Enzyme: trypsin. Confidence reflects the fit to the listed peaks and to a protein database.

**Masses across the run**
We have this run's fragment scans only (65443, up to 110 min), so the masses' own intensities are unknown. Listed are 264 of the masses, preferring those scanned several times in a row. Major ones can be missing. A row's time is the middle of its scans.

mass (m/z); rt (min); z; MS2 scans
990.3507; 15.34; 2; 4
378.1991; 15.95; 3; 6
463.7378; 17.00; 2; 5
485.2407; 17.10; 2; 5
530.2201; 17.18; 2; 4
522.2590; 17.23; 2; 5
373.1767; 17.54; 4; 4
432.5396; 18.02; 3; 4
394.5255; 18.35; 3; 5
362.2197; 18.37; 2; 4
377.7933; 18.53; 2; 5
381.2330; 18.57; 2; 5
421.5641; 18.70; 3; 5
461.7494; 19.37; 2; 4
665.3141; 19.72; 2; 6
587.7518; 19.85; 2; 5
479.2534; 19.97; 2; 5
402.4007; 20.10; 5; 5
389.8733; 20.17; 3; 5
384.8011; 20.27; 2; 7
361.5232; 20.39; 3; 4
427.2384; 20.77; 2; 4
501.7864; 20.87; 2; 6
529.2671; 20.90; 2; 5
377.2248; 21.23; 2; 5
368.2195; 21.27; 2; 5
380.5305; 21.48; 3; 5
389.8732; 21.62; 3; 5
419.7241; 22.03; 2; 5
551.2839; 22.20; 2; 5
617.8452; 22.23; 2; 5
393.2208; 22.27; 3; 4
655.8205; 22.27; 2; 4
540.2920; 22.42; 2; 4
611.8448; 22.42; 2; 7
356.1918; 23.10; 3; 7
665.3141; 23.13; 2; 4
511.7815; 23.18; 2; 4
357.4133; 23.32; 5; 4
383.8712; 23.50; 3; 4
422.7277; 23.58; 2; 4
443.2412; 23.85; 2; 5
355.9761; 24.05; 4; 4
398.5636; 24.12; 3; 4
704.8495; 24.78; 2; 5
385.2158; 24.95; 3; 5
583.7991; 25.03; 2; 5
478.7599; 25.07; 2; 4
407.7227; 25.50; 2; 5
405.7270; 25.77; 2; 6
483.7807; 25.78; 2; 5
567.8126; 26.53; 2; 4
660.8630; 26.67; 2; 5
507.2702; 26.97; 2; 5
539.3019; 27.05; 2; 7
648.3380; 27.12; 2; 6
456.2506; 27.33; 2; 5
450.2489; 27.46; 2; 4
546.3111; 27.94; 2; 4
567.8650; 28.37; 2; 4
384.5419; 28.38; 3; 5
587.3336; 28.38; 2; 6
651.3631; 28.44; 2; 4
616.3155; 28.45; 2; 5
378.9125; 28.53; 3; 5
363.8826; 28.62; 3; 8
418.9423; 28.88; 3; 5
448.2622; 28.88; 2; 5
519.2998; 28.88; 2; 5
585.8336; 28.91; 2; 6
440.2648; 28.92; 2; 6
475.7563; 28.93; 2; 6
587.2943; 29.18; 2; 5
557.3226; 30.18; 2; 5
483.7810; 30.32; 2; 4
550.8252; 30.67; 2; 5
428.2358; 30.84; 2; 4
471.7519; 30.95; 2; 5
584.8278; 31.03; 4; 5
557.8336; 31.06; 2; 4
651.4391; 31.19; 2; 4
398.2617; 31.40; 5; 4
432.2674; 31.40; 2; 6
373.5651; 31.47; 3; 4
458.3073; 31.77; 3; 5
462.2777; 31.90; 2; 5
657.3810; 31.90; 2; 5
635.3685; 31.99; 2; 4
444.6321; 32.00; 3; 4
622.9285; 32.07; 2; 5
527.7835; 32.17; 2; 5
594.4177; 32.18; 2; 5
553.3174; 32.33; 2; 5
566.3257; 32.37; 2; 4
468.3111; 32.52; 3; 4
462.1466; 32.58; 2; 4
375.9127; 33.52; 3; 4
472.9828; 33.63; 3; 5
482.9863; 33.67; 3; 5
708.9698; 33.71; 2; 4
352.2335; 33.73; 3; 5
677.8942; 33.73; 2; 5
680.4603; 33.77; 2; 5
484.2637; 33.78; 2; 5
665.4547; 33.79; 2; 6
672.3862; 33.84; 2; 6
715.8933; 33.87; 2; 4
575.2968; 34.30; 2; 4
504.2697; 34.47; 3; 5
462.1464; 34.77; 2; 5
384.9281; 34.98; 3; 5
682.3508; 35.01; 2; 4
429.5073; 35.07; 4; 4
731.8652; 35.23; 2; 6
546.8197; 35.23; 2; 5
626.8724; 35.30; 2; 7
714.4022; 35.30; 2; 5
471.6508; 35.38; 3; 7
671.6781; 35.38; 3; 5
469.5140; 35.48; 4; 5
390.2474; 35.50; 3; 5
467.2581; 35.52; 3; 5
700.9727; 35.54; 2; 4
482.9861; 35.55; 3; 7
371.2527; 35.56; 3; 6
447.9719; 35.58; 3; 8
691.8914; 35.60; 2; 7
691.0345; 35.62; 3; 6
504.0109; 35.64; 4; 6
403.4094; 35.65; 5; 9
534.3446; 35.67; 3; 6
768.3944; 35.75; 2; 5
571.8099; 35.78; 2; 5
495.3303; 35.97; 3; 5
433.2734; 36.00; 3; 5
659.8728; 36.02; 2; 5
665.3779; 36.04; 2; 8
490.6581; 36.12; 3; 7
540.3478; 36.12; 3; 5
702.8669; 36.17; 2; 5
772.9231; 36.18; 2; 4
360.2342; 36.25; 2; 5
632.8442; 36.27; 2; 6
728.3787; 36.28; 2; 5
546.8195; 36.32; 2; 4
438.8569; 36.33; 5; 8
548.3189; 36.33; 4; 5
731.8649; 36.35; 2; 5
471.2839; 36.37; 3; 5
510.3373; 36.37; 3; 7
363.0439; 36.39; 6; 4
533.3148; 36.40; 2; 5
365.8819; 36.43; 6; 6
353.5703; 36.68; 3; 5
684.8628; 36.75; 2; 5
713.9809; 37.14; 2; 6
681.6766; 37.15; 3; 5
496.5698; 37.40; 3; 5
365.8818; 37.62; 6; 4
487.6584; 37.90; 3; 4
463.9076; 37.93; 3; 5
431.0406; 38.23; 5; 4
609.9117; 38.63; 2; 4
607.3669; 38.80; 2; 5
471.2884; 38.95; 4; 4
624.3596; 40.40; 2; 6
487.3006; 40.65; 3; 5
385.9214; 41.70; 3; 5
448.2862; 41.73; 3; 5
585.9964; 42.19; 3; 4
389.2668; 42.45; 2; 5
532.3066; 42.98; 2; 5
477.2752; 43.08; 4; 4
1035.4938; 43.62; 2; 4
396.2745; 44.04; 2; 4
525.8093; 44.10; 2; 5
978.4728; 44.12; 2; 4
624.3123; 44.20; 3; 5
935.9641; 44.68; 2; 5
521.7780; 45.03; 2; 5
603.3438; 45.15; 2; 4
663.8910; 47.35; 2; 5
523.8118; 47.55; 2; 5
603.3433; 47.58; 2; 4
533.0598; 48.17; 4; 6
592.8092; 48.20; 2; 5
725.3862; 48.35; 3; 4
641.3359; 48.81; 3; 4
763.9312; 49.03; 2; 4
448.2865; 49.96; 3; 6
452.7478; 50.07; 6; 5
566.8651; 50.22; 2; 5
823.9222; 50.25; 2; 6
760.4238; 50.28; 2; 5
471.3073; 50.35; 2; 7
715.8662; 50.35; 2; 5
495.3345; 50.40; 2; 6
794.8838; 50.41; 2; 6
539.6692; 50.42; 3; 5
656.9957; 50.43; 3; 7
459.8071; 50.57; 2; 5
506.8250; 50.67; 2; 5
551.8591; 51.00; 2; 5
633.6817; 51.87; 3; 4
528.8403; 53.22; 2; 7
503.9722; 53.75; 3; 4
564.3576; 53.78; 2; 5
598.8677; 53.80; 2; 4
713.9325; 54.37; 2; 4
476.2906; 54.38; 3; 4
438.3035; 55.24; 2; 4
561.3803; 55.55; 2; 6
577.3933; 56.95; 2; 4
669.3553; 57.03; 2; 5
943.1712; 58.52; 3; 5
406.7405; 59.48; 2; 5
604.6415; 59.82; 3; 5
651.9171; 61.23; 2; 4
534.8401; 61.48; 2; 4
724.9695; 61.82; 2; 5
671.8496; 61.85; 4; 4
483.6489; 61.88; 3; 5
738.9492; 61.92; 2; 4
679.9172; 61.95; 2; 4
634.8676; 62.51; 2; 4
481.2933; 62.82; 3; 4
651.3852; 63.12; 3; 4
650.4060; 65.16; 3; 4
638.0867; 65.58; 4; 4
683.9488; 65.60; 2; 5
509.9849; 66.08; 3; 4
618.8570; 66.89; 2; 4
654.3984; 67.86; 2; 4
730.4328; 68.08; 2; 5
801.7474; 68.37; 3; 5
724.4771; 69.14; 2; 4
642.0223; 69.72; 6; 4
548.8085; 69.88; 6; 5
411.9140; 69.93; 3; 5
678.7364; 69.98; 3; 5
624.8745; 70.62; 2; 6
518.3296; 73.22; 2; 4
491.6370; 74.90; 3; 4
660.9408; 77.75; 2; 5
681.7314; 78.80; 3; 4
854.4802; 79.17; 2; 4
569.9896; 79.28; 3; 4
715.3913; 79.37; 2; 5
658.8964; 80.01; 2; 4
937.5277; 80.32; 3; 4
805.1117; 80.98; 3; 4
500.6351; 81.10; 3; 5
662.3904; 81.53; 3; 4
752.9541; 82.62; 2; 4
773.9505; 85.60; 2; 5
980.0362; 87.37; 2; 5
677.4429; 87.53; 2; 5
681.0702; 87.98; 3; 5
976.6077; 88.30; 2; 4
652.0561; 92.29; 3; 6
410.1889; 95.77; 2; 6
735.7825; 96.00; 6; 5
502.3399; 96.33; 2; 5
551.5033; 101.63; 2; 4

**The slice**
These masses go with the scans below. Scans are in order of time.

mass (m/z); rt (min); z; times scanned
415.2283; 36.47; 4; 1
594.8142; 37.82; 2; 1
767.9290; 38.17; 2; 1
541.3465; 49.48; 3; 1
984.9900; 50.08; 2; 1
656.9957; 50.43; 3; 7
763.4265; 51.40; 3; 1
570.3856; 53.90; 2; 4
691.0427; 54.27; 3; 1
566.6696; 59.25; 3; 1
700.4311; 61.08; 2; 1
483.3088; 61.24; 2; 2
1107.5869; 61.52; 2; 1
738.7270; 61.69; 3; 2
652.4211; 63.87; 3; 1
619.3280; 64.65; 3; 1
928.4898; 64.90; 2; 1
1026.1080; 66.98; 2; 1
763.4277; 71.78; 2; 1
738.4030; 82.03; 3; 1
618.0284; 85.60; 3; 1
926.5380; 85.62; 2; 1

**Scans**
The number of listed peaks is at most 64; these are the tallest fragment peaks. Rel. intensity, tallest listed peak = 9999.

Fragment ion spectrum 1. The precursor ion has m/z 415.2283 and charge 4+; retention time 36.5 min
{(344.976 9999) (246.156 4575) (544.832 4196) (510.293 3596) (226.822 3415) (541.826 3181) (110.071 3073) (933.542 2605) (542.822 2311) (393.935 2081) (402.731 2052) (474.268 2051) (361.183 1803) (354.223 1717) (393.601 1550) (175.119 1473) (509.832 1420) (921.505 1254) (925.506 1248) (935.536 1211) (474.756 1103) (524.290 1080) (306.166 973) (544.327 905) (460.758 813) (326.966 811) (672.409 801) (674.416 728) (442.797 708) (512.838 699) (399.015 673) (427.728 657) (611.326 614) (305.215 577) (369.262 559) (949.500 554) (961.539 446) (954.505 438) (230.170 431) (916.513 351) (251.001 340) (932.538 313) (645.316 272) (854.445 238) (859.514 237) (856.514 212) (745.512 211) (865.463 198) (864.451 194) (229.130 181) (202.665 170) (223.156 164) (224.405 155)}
Call: (tmtpro)-VERN(deam)GSVHIDAR
Match probability: 0.98
Close rivals: none in contention
Matched peaks: {"246.156": "y(2)", "110.071": "immonium H", "402.731": "b(4)++", "474.268": "y(4)", "361.183": "y(3)", "175.119": "y(1)", "474.756": "b(6)++", "524.290": "b(7)++", "306.166": "y(5)++", "427.728": "y(8)++", "611.326": "y(5)", "305.215": "cleaved tag", "854.445": "y(8)", "229.130": "y(2)-NH3"}

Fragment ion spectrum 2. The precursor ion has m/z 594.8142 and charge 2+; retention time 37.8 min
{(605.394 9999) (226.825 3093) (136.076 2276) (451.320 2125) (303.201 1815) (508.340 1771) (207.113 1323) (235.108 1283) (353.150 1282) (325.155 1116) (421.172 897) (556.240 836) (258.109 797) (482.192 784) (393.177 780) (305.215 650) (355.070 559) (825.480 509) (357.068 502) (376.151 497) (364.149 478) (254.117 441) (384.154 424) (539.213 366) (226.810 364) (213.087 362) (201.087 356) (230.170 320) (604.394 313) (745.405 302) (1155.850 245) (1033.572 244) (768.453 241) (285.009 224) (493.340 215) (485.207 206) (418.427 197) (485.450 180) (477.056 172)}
Call: YAEGYPGK(tmtpro)
Match probability: 0.99
Close rivals: none in contention
Matched peaks: {"605.394": "y(3)", "136.076": "immonium Y", "451.320": "y(1)", "508.340": "y(2)", "207.113": "a(2)", "235.108": "b(2)", "421.172": "b(4)", "258.109": "AEG internal", "393.177": "a(4)", "305.215": "cleaved tag", "825.480": "y(5)", "364.149": "b(3)", "201.087": "AE internal", "768.453": "y(4)"}

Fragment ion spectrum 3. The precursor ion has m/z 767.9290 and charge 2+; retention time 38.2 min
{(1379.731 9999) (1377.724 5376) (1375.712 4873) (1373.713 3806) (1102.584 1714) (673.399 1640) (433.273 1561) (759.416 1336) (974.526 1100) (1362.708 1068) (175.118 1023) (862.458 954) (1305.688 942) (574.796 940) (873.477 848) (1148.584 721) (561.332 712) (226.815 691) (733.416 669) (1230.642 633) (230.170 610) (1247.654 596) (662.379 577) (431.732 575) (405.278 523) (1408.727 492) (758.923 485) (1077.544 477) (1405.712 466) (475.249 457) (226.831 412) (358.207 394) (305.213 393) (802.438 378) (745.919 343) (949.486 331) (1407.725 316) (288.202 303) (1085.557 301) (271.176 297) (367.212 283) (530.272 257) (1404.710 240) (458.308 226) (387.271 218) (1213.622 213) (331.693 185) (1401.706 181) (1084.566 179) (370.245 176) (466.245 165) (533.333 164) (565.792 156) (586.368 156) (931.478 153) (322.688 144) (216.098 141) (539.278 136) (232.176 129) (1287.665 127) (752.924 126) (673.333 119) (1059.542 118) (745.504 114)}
Call: (tmtpro)-QQTAESQAVIR
Match probability: 0.99
Close rivals: none in contention
Matched peaks: {"1102.584": "y(10)", "673.399": "y(6)", "433.273": "b(1)", "759.416": "p-NH3++", "974.526": "y(9)", "175.118": "y(1)", "862.458": "b(5)", "873.477": "y(8)", "1148.584": "b(8)", "561.332": "b(2)", "733.416": "b(4)", "1247.654": "b(9)", "662.379": "b(3)", "405.278": "a(1)", "758.923": "p-H2O++", "1077.544": "b(7)", "305.213": "cleaved tag", "802.438": "y(7)", "949.486": "b(6)", "288.202": "y(2)", "1085.557": "y(10)-NH3", "271.176": "y(2)-NH3", "458.308": "y(4)", "387.271": "y(3)", "1084.566": "y(10)-H2O", "370.245": "y(3)-NH3", "533.333": "a(2)", "586.368": "y(5)", "931.478": "b(6)-H2O", "1059.542": "b(7)-H2O"}

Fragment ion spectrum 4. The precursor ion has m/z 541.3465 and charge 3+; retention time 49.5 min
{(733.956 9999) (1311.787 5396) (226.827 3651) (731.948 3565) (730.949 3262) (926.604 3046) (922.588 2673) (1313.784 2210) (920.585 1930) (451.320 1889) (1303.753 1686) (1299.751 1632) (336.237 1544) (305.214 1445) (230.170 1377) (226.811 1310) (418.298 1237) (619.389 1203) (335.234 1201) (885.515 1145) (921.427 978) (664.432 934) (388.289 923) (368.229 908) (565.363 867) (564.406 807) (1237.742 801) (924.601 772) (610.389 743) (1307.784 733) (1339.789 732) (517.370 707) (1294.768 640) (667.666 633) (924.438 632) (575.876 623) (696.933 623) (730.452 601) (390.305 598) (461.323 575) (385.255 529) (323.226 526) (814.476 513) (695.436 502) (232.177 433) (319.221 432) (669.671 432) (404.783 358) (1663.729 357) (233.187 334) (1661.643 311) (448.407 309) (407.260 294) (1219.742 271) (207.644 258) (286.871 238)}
Call: (tmtpro)-K(tmtpro)ALTQSPLR
Match probability: 0.90
Close rivals: none in contention
Matched peaks: {"305.214": "cleaved tag", "619.389": "b(6)++", "885.515": "y(8)", "368.229": "y(3)-NH3", "610.389": "b(6)-H2O++", "575.876": "b(5)++", "461.323": "b(3)++", "385.255": "y(3)", "814.476": "y(7)", "404.783": "b(2)++"}

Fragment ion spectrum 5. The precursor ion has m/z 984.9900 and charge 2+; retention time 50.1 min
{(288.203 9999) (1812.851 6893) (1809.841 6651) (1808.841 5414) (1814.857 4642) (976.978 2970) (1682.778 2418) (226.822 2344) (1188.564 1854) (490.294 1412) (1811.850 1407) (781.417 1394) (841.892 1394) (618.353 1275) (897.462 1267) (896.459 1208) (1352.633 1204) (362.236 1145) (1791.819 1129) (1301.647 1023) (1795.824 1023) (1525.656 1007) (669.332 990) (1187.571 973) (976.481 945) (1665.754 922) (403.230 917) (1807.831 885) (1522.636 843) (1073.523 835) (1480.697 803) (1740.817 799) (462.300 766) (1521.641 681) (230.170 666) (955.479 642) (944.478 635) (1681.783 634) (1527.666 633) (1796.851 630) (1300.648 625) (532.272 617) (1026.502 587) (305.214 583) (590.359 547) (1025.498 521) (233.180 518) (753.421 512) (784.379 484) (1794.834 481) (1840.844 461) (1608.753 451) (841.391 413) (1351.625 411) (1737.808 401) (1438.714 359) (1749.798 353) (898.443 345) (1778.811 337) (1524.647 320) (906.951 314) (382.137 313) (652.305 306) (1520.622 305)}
Call: (tmtpro)-GQQYYENLHEDIR
Match probability: 0.99
Close rivals: none in contention
Matched peaks: {"288.203": "y(2)", "1188.564": "y(9)", "490.294": "b(2)", "781.417": "b(4)", "618.353": "b(3)", "897.462": "y(7) isotope", "896.459": "y(7)", "362.236": "b(1)", "669.332": "y(5)", "1187.571": "b(7)", "976.481": "p-NH3++", "403.230": "y(3)", "1073.523": "b(6)", "462.300": "a(2)", "944.478": "b(5)", "1681.783": "b(11)", "1300.648": "b(8)", "532.272": "y(4)", "1026.502": "y(8) isotope", "305.214": "cleaved tag", "590.359": "a(3)", "1025.498": "y(8)", "753.421": "a(4)", "841.391": "b(11)++", "1351.625": "y(10)", "382.137": "HED internal", "652.305": "y(5)-NH3"}

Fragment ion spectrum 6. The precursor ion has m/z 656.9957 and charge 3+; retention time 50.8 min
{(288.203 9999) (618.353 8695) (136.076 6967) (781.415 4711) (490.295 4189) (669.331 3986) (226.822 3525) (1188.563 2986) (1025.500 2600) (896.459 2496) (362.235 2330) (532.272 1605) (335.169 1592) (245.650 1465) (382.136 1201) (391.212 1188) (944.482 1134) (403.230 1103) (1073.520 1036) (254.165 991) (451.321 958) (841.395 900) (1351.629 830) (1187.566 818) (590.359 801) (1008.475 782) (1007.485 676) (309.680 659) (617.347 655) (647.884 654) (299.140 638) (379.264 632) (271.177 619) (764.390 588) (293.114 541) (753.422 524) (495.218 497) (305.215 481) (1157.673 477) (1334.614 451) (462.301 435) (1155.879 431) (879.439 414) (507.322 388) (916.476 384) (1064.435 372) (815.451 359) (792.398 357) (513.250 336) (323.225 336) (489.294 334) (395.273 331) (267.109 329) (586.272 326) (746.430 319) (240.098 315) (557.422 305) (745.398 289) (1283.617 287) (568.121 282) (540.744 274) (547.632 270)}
Same neutral mass as scan 5, at another charge. Recurring here: scan 5's y(2), y(3), y(4), y(5), y(7), y(8), y(9) and y(10).
Call: (tmtpro)-GQQYYENLHEDIR
Match probability: 0.99
Close rivals: none in contention
Matched peaks: {"288.203": "y(2)", "618.353": "b(3)", "136.076": "immonium Y", "781.415": "b(4)", "490.295": "b(2)", "669.331": "y(5)", "1188.563": "y(9)", "1025.500": "y(8)", "896.459": "y(7)", "362.235": "b(1)", "532.272": "y(4)", "335.169": "y(5)++", "382.136": "HED internal", "944.482": "b(5)", "403.230": "y(3)", "1073.520": "b(6)", "841.395": "b(11)++", "1351.629": "y(10)", "1187.566": "b(7)", "590.359": "a(3)", "1008.475": "y(8)-NH3", "1007.485": "y(8)-H2O", "271.177": "y(2)-NH3", "764.390": "b(4)-NH3", "293.114": "YE internal", "753.422": "a(4)", "495.218": "LHED internal", "305.215": "cleaved tag", "462.301": "a(2)", "879.439": "y(7)-NH3", "513.250": "y(8)++", "267.109": "HE internal", "586.272": "y(9)-NH3++", "1283.617": "b(8)-NH3"}

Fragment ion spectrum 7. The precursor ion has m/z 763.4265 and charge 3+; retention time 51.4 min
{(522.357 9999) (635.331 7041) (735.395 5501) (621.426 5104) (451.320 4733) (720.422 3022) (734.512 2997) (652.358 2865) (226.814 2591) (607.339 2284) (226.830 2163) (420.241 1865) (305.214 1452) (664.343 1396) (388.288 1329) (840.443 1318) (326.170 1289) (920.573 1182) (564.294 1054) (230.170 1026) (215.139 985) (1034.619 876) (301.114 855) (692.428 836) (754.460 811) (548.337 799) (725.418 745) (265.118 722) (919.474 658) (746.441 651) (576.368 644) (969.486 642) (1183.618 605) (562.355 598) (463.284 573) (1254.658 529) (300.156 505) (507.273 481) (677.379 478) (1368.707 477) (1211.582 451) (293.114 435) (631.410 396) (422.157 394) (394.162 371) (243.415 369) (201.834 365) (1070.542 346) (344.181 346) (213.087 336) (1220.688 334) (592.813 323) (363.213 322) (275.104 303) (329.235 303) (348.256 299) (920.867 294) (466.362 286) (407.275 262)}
Call: ITEYEK(tmtpro)DANGELVAK(tmtpro)
Match probability: 0.99
Close rivals: none in contention
Matched peaks: {"522.357": "y(2)", "621.426": "y(3)", "451.320": "y(1)", "734.512": "y(4)", "305.214": "cleaved tag", "840.443": "YEK(tmtpro)D internal", "326.170": "b(3)-H2O", "920.573": "y(6)", "215.139": "b(2)", "1034.619": "y(7)", "301.114": "DAN internal", "725.418": "YEK(tmtpro) internal", "919.474": "b(14)++", "1183.618": "b(7)", "1254.658": "b(8)", "300.156": "GEL internal", "677.379": "EK(tmtpro)D internal", "1368.707": "b(9)", "422.157": "EYE internal", "394.162": "TEY internal", "344.181": "b(3)", "1220.688": "y(9)"}

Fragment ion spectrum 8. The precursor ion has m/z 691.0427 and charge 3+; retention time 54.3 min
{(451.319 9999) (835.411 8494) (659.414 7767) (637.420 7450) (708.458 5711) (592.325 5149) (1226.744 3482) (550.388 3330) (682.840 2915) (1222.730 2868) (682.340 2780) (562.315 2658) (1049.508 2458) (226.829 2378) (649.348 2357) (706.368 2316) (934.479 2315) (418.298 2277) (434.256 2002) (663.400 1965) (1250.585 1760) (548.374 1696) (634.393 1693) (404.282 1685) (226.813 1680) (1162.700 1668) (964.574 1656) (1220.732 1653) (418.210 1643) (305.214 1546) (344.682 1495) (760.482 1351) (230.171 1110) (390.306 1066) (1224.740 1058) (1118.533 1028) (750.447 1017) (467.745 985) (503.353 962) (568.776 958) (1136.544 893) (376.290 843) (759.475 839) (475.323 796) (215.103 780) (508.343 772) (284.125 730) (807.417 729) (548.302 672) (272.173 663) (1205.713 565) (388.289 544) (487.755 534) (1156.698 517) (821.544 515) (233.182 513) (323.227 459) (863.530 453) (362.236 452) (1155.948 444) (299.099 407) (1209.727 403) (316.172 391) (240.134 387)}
Call: (tmtpro)-Q(deam)QSGEVDSNLASVK(tmtpro)
Match probability: 0.95
Close rivals: none in contention
Matched peaks: {"451.319": "y(1)", "835.411": "b(5)", "637.420": "y(3)", "708.458": "y(4)", "550.388": "y(2)", "562.315": "b(2)", "1049.508": "b(7)", "649.348": "b(3)", "706.368": "b(4)", "934.479": "b(6)", "434.256": "b(1)", "1250.585": "b(9)", "305.214": "cleaved tag", "1118.533": "b(8)-H2O", "1136.544": "b(8)", "215.103": "VD internal", "807.417": "a(5)", "821.544": "y(5)"}

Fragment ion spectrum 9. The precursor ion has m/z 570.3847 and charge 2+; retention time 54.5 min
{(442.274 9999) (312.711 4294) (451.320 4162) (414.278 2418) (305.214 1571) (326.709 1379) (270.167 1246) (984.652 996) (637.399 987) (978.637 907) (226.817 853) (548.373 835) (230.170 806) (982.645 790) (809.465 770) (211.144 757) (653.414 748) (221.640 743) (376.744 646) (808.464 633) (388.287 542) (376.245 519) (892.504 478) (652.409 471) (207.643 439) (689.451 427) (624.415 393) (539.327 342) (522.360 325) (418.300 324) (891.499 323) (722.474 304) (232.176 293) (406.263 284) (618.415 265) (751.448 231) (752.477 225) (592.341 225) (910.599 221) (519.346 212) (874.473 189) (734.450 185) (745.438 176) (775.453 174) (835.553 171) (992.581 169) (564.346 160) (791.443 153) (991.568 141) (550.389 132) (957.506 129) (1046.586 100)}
Call: no peptide assigned

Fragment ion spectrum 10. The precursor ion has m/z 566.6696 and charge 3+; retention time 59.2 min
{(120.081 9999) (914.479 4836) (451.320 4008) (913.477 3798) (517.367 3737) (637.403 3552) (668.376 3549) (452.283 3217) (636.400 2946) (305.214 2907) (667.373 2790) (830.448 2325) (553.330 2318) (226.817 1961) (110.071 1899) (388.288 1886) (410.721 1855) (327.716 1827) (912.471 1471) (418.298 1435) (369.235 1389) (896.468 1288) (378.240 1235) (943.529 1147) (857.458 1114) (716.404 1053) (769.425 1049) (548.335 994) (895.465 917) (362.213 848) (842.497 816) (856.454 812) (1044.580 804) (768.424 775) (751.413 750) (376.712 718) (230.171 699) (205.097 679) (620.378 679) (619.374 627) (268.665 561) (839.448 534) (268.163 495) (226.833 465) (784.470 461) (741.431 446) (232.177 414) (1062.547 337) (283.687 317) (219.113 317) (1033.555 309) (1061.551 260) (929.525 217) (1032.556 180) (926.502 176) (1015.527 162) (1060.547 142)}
Call: (tmtpro)-LVHTLNGSGLAVGR
Match probability: 0.90
Close rivals: none in contention
Matched peaks: {"517.367": "b(2)", "305.214": "cleaved tag", "830.448": "y(9)", "110.071": "immonium H", "327.716": "b(3)++", "418.298": "b(1)", "369.235": "b(4)-H2O++", "378.240": "b(4)++", "943.529": "y(10)", "716.404": "y(8)", "1044.580": "y(11)", "926.502": "y(10)-NH3"}

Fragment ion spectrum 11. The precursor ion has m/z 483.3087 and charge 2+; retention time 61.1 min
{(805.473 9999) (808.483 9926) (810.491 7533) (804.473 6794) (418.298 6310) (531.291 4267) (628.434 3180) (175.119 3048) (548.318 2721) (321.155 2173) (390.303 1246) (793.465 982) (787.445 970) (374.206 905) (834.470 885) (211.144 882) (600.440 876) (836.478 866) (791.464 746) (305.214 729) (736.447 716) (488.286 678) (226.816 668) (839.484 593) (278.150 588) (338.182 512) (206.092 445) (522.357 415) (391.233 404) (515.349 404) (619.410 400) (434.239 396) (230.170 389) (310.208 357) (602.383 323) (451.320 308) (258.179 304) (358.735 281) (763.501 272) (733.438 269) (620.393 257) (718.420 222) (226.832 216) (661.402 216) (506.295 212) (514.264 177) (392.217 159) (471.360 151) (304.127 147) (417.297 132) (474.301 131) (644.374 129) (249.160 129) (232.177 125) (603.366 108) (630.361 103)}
Call: no peptide assigned

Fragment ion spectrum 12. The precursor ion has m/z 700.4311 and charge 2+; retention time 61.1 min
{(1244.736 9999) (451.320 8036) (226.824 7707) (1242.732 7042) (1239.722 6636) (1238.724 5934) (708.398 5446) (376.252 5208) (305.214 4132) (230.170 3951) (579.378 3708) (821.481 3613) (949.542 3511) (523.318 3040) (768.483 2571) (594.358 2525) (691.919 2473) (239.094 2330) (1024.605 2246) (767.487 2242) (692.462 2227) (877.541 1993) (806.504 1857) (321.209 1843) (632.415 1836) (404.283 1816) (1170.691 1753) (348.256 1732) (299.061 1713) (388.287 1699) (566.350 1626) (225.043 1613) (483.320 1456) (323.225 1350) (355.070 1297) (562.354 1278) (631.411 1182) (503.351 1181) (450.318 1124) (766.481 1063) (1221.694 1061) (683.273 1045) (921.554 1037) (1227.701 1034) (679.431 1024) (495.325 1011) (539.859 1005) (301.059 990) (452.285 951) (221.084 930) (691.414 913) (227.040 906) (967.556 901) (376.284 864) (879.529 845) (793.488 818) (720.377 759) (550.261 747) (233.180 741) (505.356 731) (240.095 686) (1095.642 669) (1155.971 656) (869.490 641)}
Call: no confident match

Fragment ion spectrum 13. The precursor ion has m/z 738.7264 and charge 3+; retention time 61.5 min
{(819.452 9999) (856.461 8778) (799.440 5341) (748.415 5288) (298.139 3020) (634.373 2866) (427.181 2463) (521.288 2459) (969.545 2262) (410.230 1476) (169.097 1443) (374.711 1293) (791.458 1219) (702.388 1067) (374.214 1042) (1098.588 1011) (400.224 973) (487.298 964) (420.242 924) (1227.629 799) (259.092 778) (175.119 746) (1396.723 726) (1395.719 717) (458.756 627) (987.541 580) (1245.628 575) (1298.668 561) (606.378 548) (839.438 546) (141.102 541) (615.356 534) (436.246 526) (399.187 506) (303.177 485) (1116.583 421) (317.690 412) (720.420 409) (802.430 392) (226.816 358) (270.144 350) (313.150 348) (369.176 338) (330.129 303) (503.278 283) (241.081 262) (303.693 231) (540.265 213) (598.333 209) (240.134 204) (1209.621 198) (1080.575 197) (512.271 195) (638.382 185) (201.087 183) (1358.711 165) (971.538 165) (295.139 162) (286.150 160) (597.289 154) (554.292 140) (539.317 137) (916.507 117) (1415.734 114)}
Call: (tmtpro)-DTINAPAEELGPSQLAQR
Match probability: 0.99
Close rivals: none in contention
Matched peaks: {"819.452": "b(5)", "856.461": "y(8)", "799.440": "y(7)", "748.415": "b(4)", "298.139": "PAE internal", "634.373": "b(3)", "427.181": "PAEE internal", "521.288": "b(2)", "969.545": "y(9)", "169.097": "AP internal", "791.458": "a(5)", "702.388": "y(6)", "374.214": "y(3)", "1098.588": "y(10)", "400.224": "y(7)++", "487.298": "y(4)", "420.242": "b(1)", "1227.629": "y(11)", "259.092": "EE internal", "175.119": "y(1)", "1396.723": "y(13) isotope", "1395.719": "y(13)", "987.541": "b(7)", "1245.628": "b(9)", "1298.668": "y(12)", "606.378": "a(3)", "839.438": "y(8)-NH3", "141.102": "AP-CO internal", "615.356": "y(5)", "303.177": "y(2)", "1116.583": "b(8)", "720.420": "a(4)", "802.430": "b(5)-NH3", "313.150": "PSQ internal", "369.176": "APAE internal", "330.129": "AEE internal", "503.278": "b(2)-H2O", "241.081": "EE-H2O internal", "540.265": "PAEEL internal", "598.333": "y(5)-NH3", "240.134": "APA internal", "1209.621": "y(11)-H2O", "1080.575": "y(10)-H2O", "201.087": "AE internal", "1358.711": "b(10)", "295.139": "PSQ-H2O internal", "286.150": "y(2)-NH3", "597.289": "PAEELG internal", "916.507": "b(6)", "1415.734": "b(11)"}

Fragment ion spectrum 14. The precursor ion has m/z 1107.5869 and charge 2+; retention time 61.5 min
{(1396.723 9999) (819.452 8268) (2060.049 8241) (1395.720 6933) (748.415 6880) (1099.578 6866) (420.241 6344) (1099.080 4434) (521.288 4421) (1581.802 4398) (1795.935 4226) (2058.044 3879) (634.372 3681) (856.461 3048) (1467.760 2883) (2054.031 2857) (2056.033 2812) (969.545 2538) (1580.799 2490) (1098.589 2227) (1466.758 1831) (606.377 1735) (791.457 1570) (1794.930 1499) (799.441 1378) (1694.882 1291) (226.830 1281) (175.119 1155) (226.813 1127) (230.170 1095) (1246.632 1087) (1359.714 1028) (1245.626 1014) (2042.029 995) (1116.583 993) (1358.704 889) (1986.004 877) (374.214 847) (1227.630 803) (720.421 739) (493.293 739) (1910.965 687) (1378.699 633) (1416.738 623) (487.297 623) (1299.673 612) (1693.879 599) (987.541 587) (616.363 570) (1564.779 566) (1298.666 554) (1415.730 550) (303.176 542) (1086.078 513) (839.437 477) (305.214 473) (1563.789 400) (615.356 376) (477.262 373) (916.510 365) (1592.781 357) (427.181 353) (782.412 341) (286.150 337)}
Same neutral mass as scan 13, at another charge and at about the same time. The peaks in common include scan 13's y(5), y(7), y(8), y(9), y(10), y(11), y(12) and y(13).
Call: (tmtpro)-DTINAPAEELGPSQLAQR
Match probability: 0.99
Close rivals: none in contention
Matched peaks: {"1396.723": "y(13) isotope", "819.452": "b(5)", "1395.720": "y(13)", "748.415": "b(4)", "1099.578": "p-NH3++ isotope", "420.241": "b(1)", "1099.080": "p-NH3++", "521.288": "b(2)", "1581.802": "b(13)-H2O", "634.372": "b(3)", "856.461": "y(8)", "1467.760": "y(14) isotope", "969.545": "y(9)", "1580.799": "y(15)", "1098.589": "y(10)", "1466.758": "y(14)", "606.377": "a(3)", "791.457": "a(5)", "1794.930": "y(17)", "799.441": "y(7)", "175.119": "y(1)", "1246.632": "b(9) isotope", "1359.714": "b(10) isotope", "1245.626": "b(9)", "1116.583": "b(8)", "1358.704": "b(10)", "374.214": "y(3)", "1227.630": "y(11)", "720.421": "a(4)", "493.293": "a(2)", "1378.699": "y(13)-NH3", "1416.738": "b(11) isotope", "487.297": "y(4)", "1299.673": "y(12) isotope", "1693.879": "y(16)", "987.541": "b(7)", "616.363": "b(3)-H2O", "1298.666": "y(12)", "1415.730": "b(11)", "303.176": "y(2)", "839.437": "y(8)-NH3", "305.214": "cleaved tag", "615.356": "y(5)", "916.510": "b(6)", "427.181": "PAEE internal", "782.412": "y(7)-NH3", "286.150": "y(2)-NH3"}

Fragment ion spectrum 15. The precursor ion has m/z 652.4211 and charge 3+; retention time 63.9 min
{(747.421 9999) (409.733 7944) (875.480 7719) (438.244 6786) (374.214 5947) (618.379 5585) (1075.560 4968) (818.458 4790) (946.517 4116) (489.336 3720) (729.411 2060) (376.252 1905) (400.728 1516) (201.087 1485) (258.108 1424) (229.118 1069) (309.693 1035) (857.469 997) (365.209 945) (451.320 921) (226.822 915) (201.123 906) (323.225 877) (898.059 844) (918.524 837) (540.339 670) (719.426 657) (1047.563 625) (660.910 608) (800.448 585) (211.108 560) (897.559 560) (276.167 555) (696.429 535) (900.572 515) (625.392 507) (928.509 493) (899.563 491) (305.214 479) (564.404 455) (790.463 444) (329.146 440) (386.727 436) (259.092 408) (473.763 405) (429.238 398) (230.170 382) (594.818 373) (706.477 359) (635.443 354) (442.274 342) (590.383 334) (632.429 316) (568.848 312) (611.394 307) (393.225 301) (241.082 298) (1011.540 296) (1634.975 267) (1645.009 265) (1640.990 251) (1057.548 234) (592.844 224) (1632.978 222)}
Call: (tmtpro)-K(tmtpro)INDGLAAIK(tmtpro)
Match probability: 0.90
Close rivals: none in contention
Matched peaks: {"451.320": "y(1)", "540.339": "b(4)++", "660.910": "b(7)++", "696.429": "b(8)++", "625.392": "b(6)++", "305.214": "cleaved tag", "564.404": "y(2)", "706.477": "y(4)", "635.443": "y(3)", "568.848": "b(5)++"}

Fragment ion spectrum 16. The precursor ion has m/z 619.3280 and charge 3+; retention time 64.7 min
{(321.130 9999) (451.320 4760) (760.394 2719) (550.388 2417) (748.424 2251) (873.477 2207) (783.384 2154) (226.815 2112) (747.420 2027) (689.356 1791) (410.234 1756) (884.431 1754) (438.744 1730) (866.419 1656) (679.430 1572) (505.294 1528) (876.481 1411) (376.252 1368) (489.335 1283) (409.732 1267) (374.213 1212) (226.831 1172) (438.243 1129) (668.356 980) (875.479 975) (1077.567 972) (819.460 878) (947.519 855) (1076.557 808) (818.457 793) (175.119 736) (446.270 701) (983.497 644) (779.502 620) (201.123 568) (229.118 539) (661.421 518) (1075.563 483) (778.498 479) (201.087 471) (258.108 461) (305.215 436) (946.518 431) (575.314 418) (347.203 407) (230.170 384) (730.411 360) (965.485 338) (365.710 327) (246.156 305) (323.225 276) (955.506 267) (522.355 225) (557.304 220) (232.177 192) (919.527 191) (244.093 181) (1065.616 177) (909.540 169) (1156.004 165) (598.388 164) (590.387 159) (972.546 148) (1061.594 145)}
Call: (tmtpro)-AQ(deam)YDTVLANEVTAR
Match probability: 0.99
Close rivals: none in contention
Matched peaks: {"760.394": "y(7)", "873.477": "y(8)", "783.384": "b(4)", "689.356": "y(6)", "884.431": "b(5)", "866.419": "b(5)-H2O", "505.294": "b(2)", "376.252": "b(1)", "668.356": "b(3)", "175.119": "y(1)", "446.270": "y(4)", "983.497": "b(6)", "305.215": "cleaved tag", "575.314": "y(5)", "347.203": "y(3)", "965.485": "b(6)-H2O", "246.156": "y(2)", "955.506": "a(6)", "557.304": "y(5)-H2O", "972.546": "y(9)"}

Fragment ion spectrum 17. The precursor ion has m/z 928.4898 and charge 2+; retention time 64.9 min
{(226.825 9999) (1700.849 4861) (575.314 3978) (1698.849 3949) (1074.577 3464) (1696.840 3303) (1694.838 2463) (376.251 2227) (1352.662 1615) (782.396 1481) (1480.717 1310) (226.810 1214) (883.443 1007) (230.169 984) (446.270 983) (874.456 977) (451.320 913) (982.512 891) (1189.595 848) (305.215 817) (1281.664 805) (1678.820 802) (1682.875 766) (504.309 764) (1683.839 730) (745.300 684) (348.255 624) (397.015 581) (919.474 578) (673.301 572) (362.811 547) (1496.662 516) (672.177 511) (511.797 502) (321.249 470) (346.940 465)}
The same neutral mass as scan 16, in a different charge state and at about the same time. A modification may sit on another residue here, which would move the fragments between the two sites. Shared peaks include scan 16's b(1), y(4) and y(5).
Call: (tmtpro)-AQYDTVLAN(deam)EVTAR
Match probability: 0.99
Close rivals: none in contention
Matched peaks: {"575.314": "y(5)", "1074.577": "y(10)", "376.251": "b(1)", "1352.662": "y(12)", "782.396": "b(4)", "1480.717": "y(13)", "883.443": "b(5)", "446.270": "y(4)", "874.456": "y(8)", "982.512": "b(6)", "1189.595": "y(11)", "305.215": "cleaved tag", "1281.664": "b(9)", "504.309": "b(2)", "348.255": "a(1)", "919.474": "p-H2O++", "673.301": "y(6)-NH3"}

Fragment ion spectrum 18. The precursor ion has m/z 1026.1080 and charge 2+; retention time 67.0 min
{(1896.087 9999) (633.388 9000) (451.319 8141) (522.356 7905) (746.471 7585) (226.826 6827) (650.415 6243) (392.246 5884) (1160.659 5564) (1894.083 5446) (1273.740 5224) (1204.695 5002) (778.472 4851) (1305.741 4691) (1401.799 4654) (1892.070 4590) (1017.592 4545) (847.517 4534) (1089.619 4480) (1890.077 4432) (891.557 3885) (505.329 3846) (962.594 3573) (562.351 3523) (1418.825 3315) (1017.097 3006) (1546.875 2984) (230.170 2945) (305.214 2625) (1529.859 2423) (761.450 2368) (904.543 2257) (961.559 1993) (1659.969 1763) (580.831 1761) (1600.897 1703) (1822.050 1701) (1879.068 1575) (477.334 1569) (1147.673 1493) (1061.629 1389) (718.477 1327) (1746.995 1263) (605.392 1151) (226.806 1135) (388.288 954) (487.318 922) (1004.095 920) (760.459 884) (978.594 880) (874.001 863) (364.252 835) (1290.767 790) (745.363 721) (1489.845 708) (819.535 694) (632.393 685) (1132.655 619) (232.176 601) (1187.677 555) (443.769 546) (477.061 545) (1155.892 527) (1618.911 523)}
Call: (tmtpro)-SLGALTGGQALQQAK(tmtpro)
Match probability: 0.99
Close rivals: none in contention
Matched peaks: {"633.388": "b(4)", "451.319": "y(1)", "522.356": "y(2)", "746.471": "b(5)", "650.415": "y(3)", "392.246": "b(1)", "1160.659": "b(10)", "1273.740": "b(11)", "1204.695": "y(9)", "778.472": "y(4)", "1305.741": "y(10)", "1401.799": "b(12)", "1017.592": "p-NH3++", "847.517": "b(6)", "1089.619": "b(9)", "891.557": "y(5)", "505.329": "b(2)", "962.594": "y(6)", "562.351": "b(3)", "1418.825": "y(11)", "1017.097": "p-H2O++", "1546.875": "y(13)", "305.214": "cleaved tag", "1529.859": "b(13)", "761.450": "y(4)-NH3", "904.543": "b(7)", "961.559": "b(8)", "1659.969": "y(14)", "1600.897": "b(14)", "477.334": "a(2)", "1147.673": "y(8)", "1061.629": "a(9)", "718.477": "a(5)", "605.392": "a(4)", "487.318": "b(2)-H2O", "760.459": "y(4)-H2O", "364.252": "a(1)", "1132.655": "a(10)", "1187.677": "y(9)-NH3"}

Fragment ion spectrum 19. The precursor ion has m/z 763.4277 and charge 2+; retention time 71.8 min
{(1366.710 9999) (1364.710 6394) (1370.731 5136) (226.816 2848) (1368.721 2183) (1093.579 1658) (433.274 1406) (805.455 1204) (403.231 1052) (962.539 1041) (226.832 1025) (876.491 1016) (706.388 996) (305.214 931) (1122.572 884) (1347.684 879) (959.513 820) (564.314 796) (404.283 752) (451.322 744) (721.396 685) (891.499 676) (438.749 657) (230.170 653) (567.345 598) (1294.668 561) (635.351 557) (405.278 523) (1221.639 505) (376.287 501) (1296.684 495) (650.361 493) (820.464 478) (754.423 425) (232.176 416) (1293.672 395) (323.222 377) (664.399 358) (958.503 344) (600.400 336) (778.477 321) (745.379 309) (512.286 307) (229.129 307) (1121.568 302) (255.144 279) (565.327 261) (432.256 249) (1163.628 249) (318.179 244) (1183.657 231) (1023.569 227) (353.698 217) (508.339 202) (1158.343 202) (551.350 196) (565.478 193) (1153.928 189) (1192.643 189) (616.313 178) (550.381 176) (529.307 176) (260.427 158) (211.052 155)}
Call: (tmtpro)-QMAAVAFASVAR
Match probability: 0.99
Close rivals: none in contention
Matched peaks: {"1093.579": "y(11)", "433.274": "b(1)", "805.455": "b(5)", "962.539": "y(10)", "876.491": "b(6)", "706.388": "b(4)", "305.214": "cleaved tag", "564.314": "b(2)", "721.396": "y(7)", "891.499": "y(9)", "635.351": "b(3)", "405.278": "a(1)", "650.361": "y(6)", "820.464": "y(8)", "754.423": "p-H2O++", "229.129": "y(2)-NH3", "432.256": "y(4)", "1163.628": "b(9)-H2O", "318.179": "VAF internal", "1023.569": "b(7)"}

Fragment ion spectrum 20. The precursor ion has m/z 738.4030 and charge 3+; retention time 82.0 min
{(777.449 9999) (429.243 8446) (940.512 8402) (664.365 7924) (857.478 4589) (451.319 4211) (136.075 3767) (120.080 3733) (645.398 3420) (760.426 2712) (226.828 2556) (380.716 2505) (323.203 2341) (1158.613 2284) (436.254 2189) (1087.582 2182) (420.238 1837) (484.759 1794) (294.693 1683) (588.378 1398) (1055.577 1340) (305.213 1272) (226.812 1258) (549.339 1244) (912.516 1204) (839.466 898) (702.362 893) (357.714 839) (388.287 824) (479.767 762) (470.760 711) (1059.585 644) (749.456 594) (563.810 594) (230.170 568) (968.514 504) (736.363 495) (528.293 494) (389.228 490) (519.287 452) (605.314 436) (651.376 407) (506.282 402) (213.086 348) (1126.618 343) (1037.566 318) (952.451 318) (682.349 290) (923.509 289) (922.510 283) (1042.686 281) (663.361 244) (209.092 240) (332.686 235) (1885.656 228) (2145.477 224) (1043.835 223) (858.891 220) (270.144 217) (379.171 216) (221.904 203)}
Call: (tmtpro)-MIDLYFAPTPN(deam)GHK(tmtpro)
Match probability: 0.99
Close rivals: none in contention
Matched peaks: {"777.449": "b(4)", "429.243": "y(5)++", "940.512": "b(5)", "664.365": "b(3)", "857.478": "y(5)", "451.319": "y(1)", "136.075": "immonium Y", "120.080": "immonium F", "645.398": "y(3)", "760.426": "y(4)", "380.716": "y(4)++", "323.203": "y(3)++", "1158.613": "b(7)", "436.254": "b(1)", "1087.582": "b(6)", "294.693": "y(2)++", "588.378": "y(2)", "1055.577": "y(7)", "305.213": "cleaved tag", "549.339": "b(2)", "912.516": "a(5)", "479.767": "y(6)++", "470.760": "y(6)-H2O++", "1059.585": "a(6)", "749.456": "a(4)", "563.810": "y(8)++", "528.293": "y(7)++", "519.287": "y(7)-H2O++", "213.086": "PN(deam) internal", "1126.618": "y(8)", "1037.566": "y(7)-H2O", "923.509": "b(5)-H2O isotope", "922.510": "b(5)-H2O", "270.144": "APT internal"}

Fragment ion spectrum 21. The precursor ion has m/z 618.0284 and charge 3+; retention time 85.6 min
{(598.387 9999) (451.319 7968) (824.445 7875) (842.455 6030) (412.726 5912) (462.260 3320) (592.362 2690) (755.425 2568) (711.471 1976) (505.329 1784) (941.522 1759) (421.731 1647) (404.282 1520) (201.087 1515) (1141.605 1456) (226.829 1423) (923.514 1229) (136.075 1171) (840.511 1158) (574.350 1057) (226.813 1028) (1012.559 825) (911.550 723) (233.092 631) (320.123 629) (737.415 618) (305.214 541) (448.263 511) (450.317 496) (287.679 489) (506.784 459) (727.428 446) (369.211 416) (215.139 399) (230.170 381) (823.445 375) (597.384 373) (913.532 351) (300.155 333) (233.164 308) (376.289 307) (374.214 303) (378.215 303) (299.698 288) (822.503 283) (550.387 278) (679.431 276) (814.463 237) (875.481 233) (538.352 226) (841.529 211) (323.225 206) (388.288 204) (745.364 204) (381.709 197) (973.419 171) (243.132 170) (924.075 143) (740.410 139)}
Call: (tmtpro)-VTSYSVAELFK(tmtpro)
Match probability: 0.99
Close rivals: none in contention
Matched peaks: {"598.387": "y(2)", "451.319": "y(1)", "824.445": "b(5)-H2O", "842.455": "b(5)", "592.362": "b(3)", "755.425": "b(4)", "711.471": "y(3)", "505.329": "b(2)", "941.522": "b(6)", "404.282": "b(1)", "201.087": "AE internal", "1141.605": "b(8)", "923.514": "b(6)-H2O", "136.075": "immonium Y", "840.511": "y(4)", "574.350": "b(3)-H2O", "1012.559": "b(7)", "911.550": "y(5)", "737.415": "b(4)-H2O", "305.214": "cleaved tag", "727.428": "a(4)", "215.139": "EL-CO internal", "913.532": "a(6)", "300.155": "VAE internal", "376.289": "a(1)", "299.698": "y(2)++", "822.503": "y(4)-H2O", "814.463": "a(5)", "243.132": "EL internal"}

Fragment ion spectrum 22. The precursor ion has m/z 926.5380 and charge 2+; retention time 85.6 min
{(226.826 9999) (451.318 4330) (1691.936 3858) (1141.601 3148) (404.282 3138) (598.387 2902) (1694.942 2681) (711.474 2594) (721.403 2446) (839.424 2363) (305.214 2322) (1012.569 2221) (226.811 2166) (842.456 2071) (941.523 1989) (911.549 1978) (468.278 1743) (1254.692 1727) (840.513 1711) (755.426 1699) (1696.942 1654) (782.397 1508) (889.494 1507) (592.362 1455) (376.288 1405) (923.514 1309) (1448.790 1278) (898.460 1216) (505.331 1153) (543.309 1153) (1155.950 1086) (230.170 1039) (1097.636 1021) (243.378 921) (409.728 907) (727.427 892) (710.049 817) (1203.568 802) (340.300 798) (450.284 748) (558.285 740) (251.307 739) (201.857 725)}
The same neutral mass as scan 21, at another charge and at about the same time. Shared peaks include that scan's b(6), b(7), b(8), y(1), y(2), y(3), y(4) and y(5).
Call: (tmtpro)-VTSYSVAELFK(tmtpro)
Match probability: 0.99
Close rivals: none in contention
Matched peaks: {"451.318": "y(1)", "1141.601": "b(8)", "404.282": "b(1)", "598.387": "y(2)", "711.474": "y(3)", "305.214": "cleaved tag", "1012.569": "b(7)", "842.456": "b(5)", "941.523": "b(6)", "911.549": "y(5)", "1254.692": "b(9)", "840.513": "y(4)", "755.426": "b(4)", "592.362": "b(3)", "376.288": "a(1)", "923.514": "b(6)-H2O", "1448.790": "y(10)", "505.331": "b(2)", "727.427": "a(4)"}

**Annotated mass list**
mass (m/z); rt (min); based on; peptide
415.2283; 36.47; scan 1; (tmtpro)-VERN(deam)GSVHIDAR
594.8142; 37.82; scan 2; YAEGYPGK(tmtpro)
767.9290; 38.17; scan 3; (tmtpro)-QQTAESQAVIR
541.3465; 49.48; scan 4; (tmtpro)-K(tmtpro)ALTQSPLR
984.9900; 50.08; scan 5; (tmtpro)-GQQYYENLHEDIR
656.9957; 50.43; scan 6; (tmtpro)-GQQYYENLHEDIR
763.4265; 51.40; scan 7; ITEYEK(tmtpro)DANGELVAK(tmtpro)
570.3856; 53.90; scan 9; unknown
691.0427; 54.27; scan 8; (tmtpro)-Q(deam)QSGEVDSNLASVK(tmtpro)
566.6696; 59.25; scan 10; (tmtpro)-LVHTLNGSGLAVGR
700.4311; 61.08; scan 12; unknown
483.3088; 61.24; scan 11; unknown
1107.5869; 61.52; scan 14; (tmtpro)-DTINAPAEELGPSQLAQR
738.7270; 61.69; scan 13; (tmtpro)-DTINAPAEELGPSQLAQR
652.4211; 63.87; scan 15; (tmtpro)-K(tmtpro)INDGLAAIK(tmtpro)
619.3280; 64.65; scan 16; (tmtpro)-AQ(deam)YDTVLANEVTAR
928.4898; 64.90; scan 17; (tmtpro)-AQYDTVLAN(deam)EVTAR
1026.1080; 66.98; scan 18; (tmtpro)-SLGALTGGQALQQAK(tmtpro)
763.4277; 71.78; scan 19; (tmtpro)-QMAAVAFASVAR
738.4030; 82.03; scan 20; (tmtpro)-MIDLYFAPTPN(deam)GHK(tmtpro)
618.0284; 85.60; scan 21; (tmtpro)-VTSYSVAELFK(tmtpro)
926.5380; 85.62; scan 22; (tmtpro)-VTSYSVAELFK(tmtpro)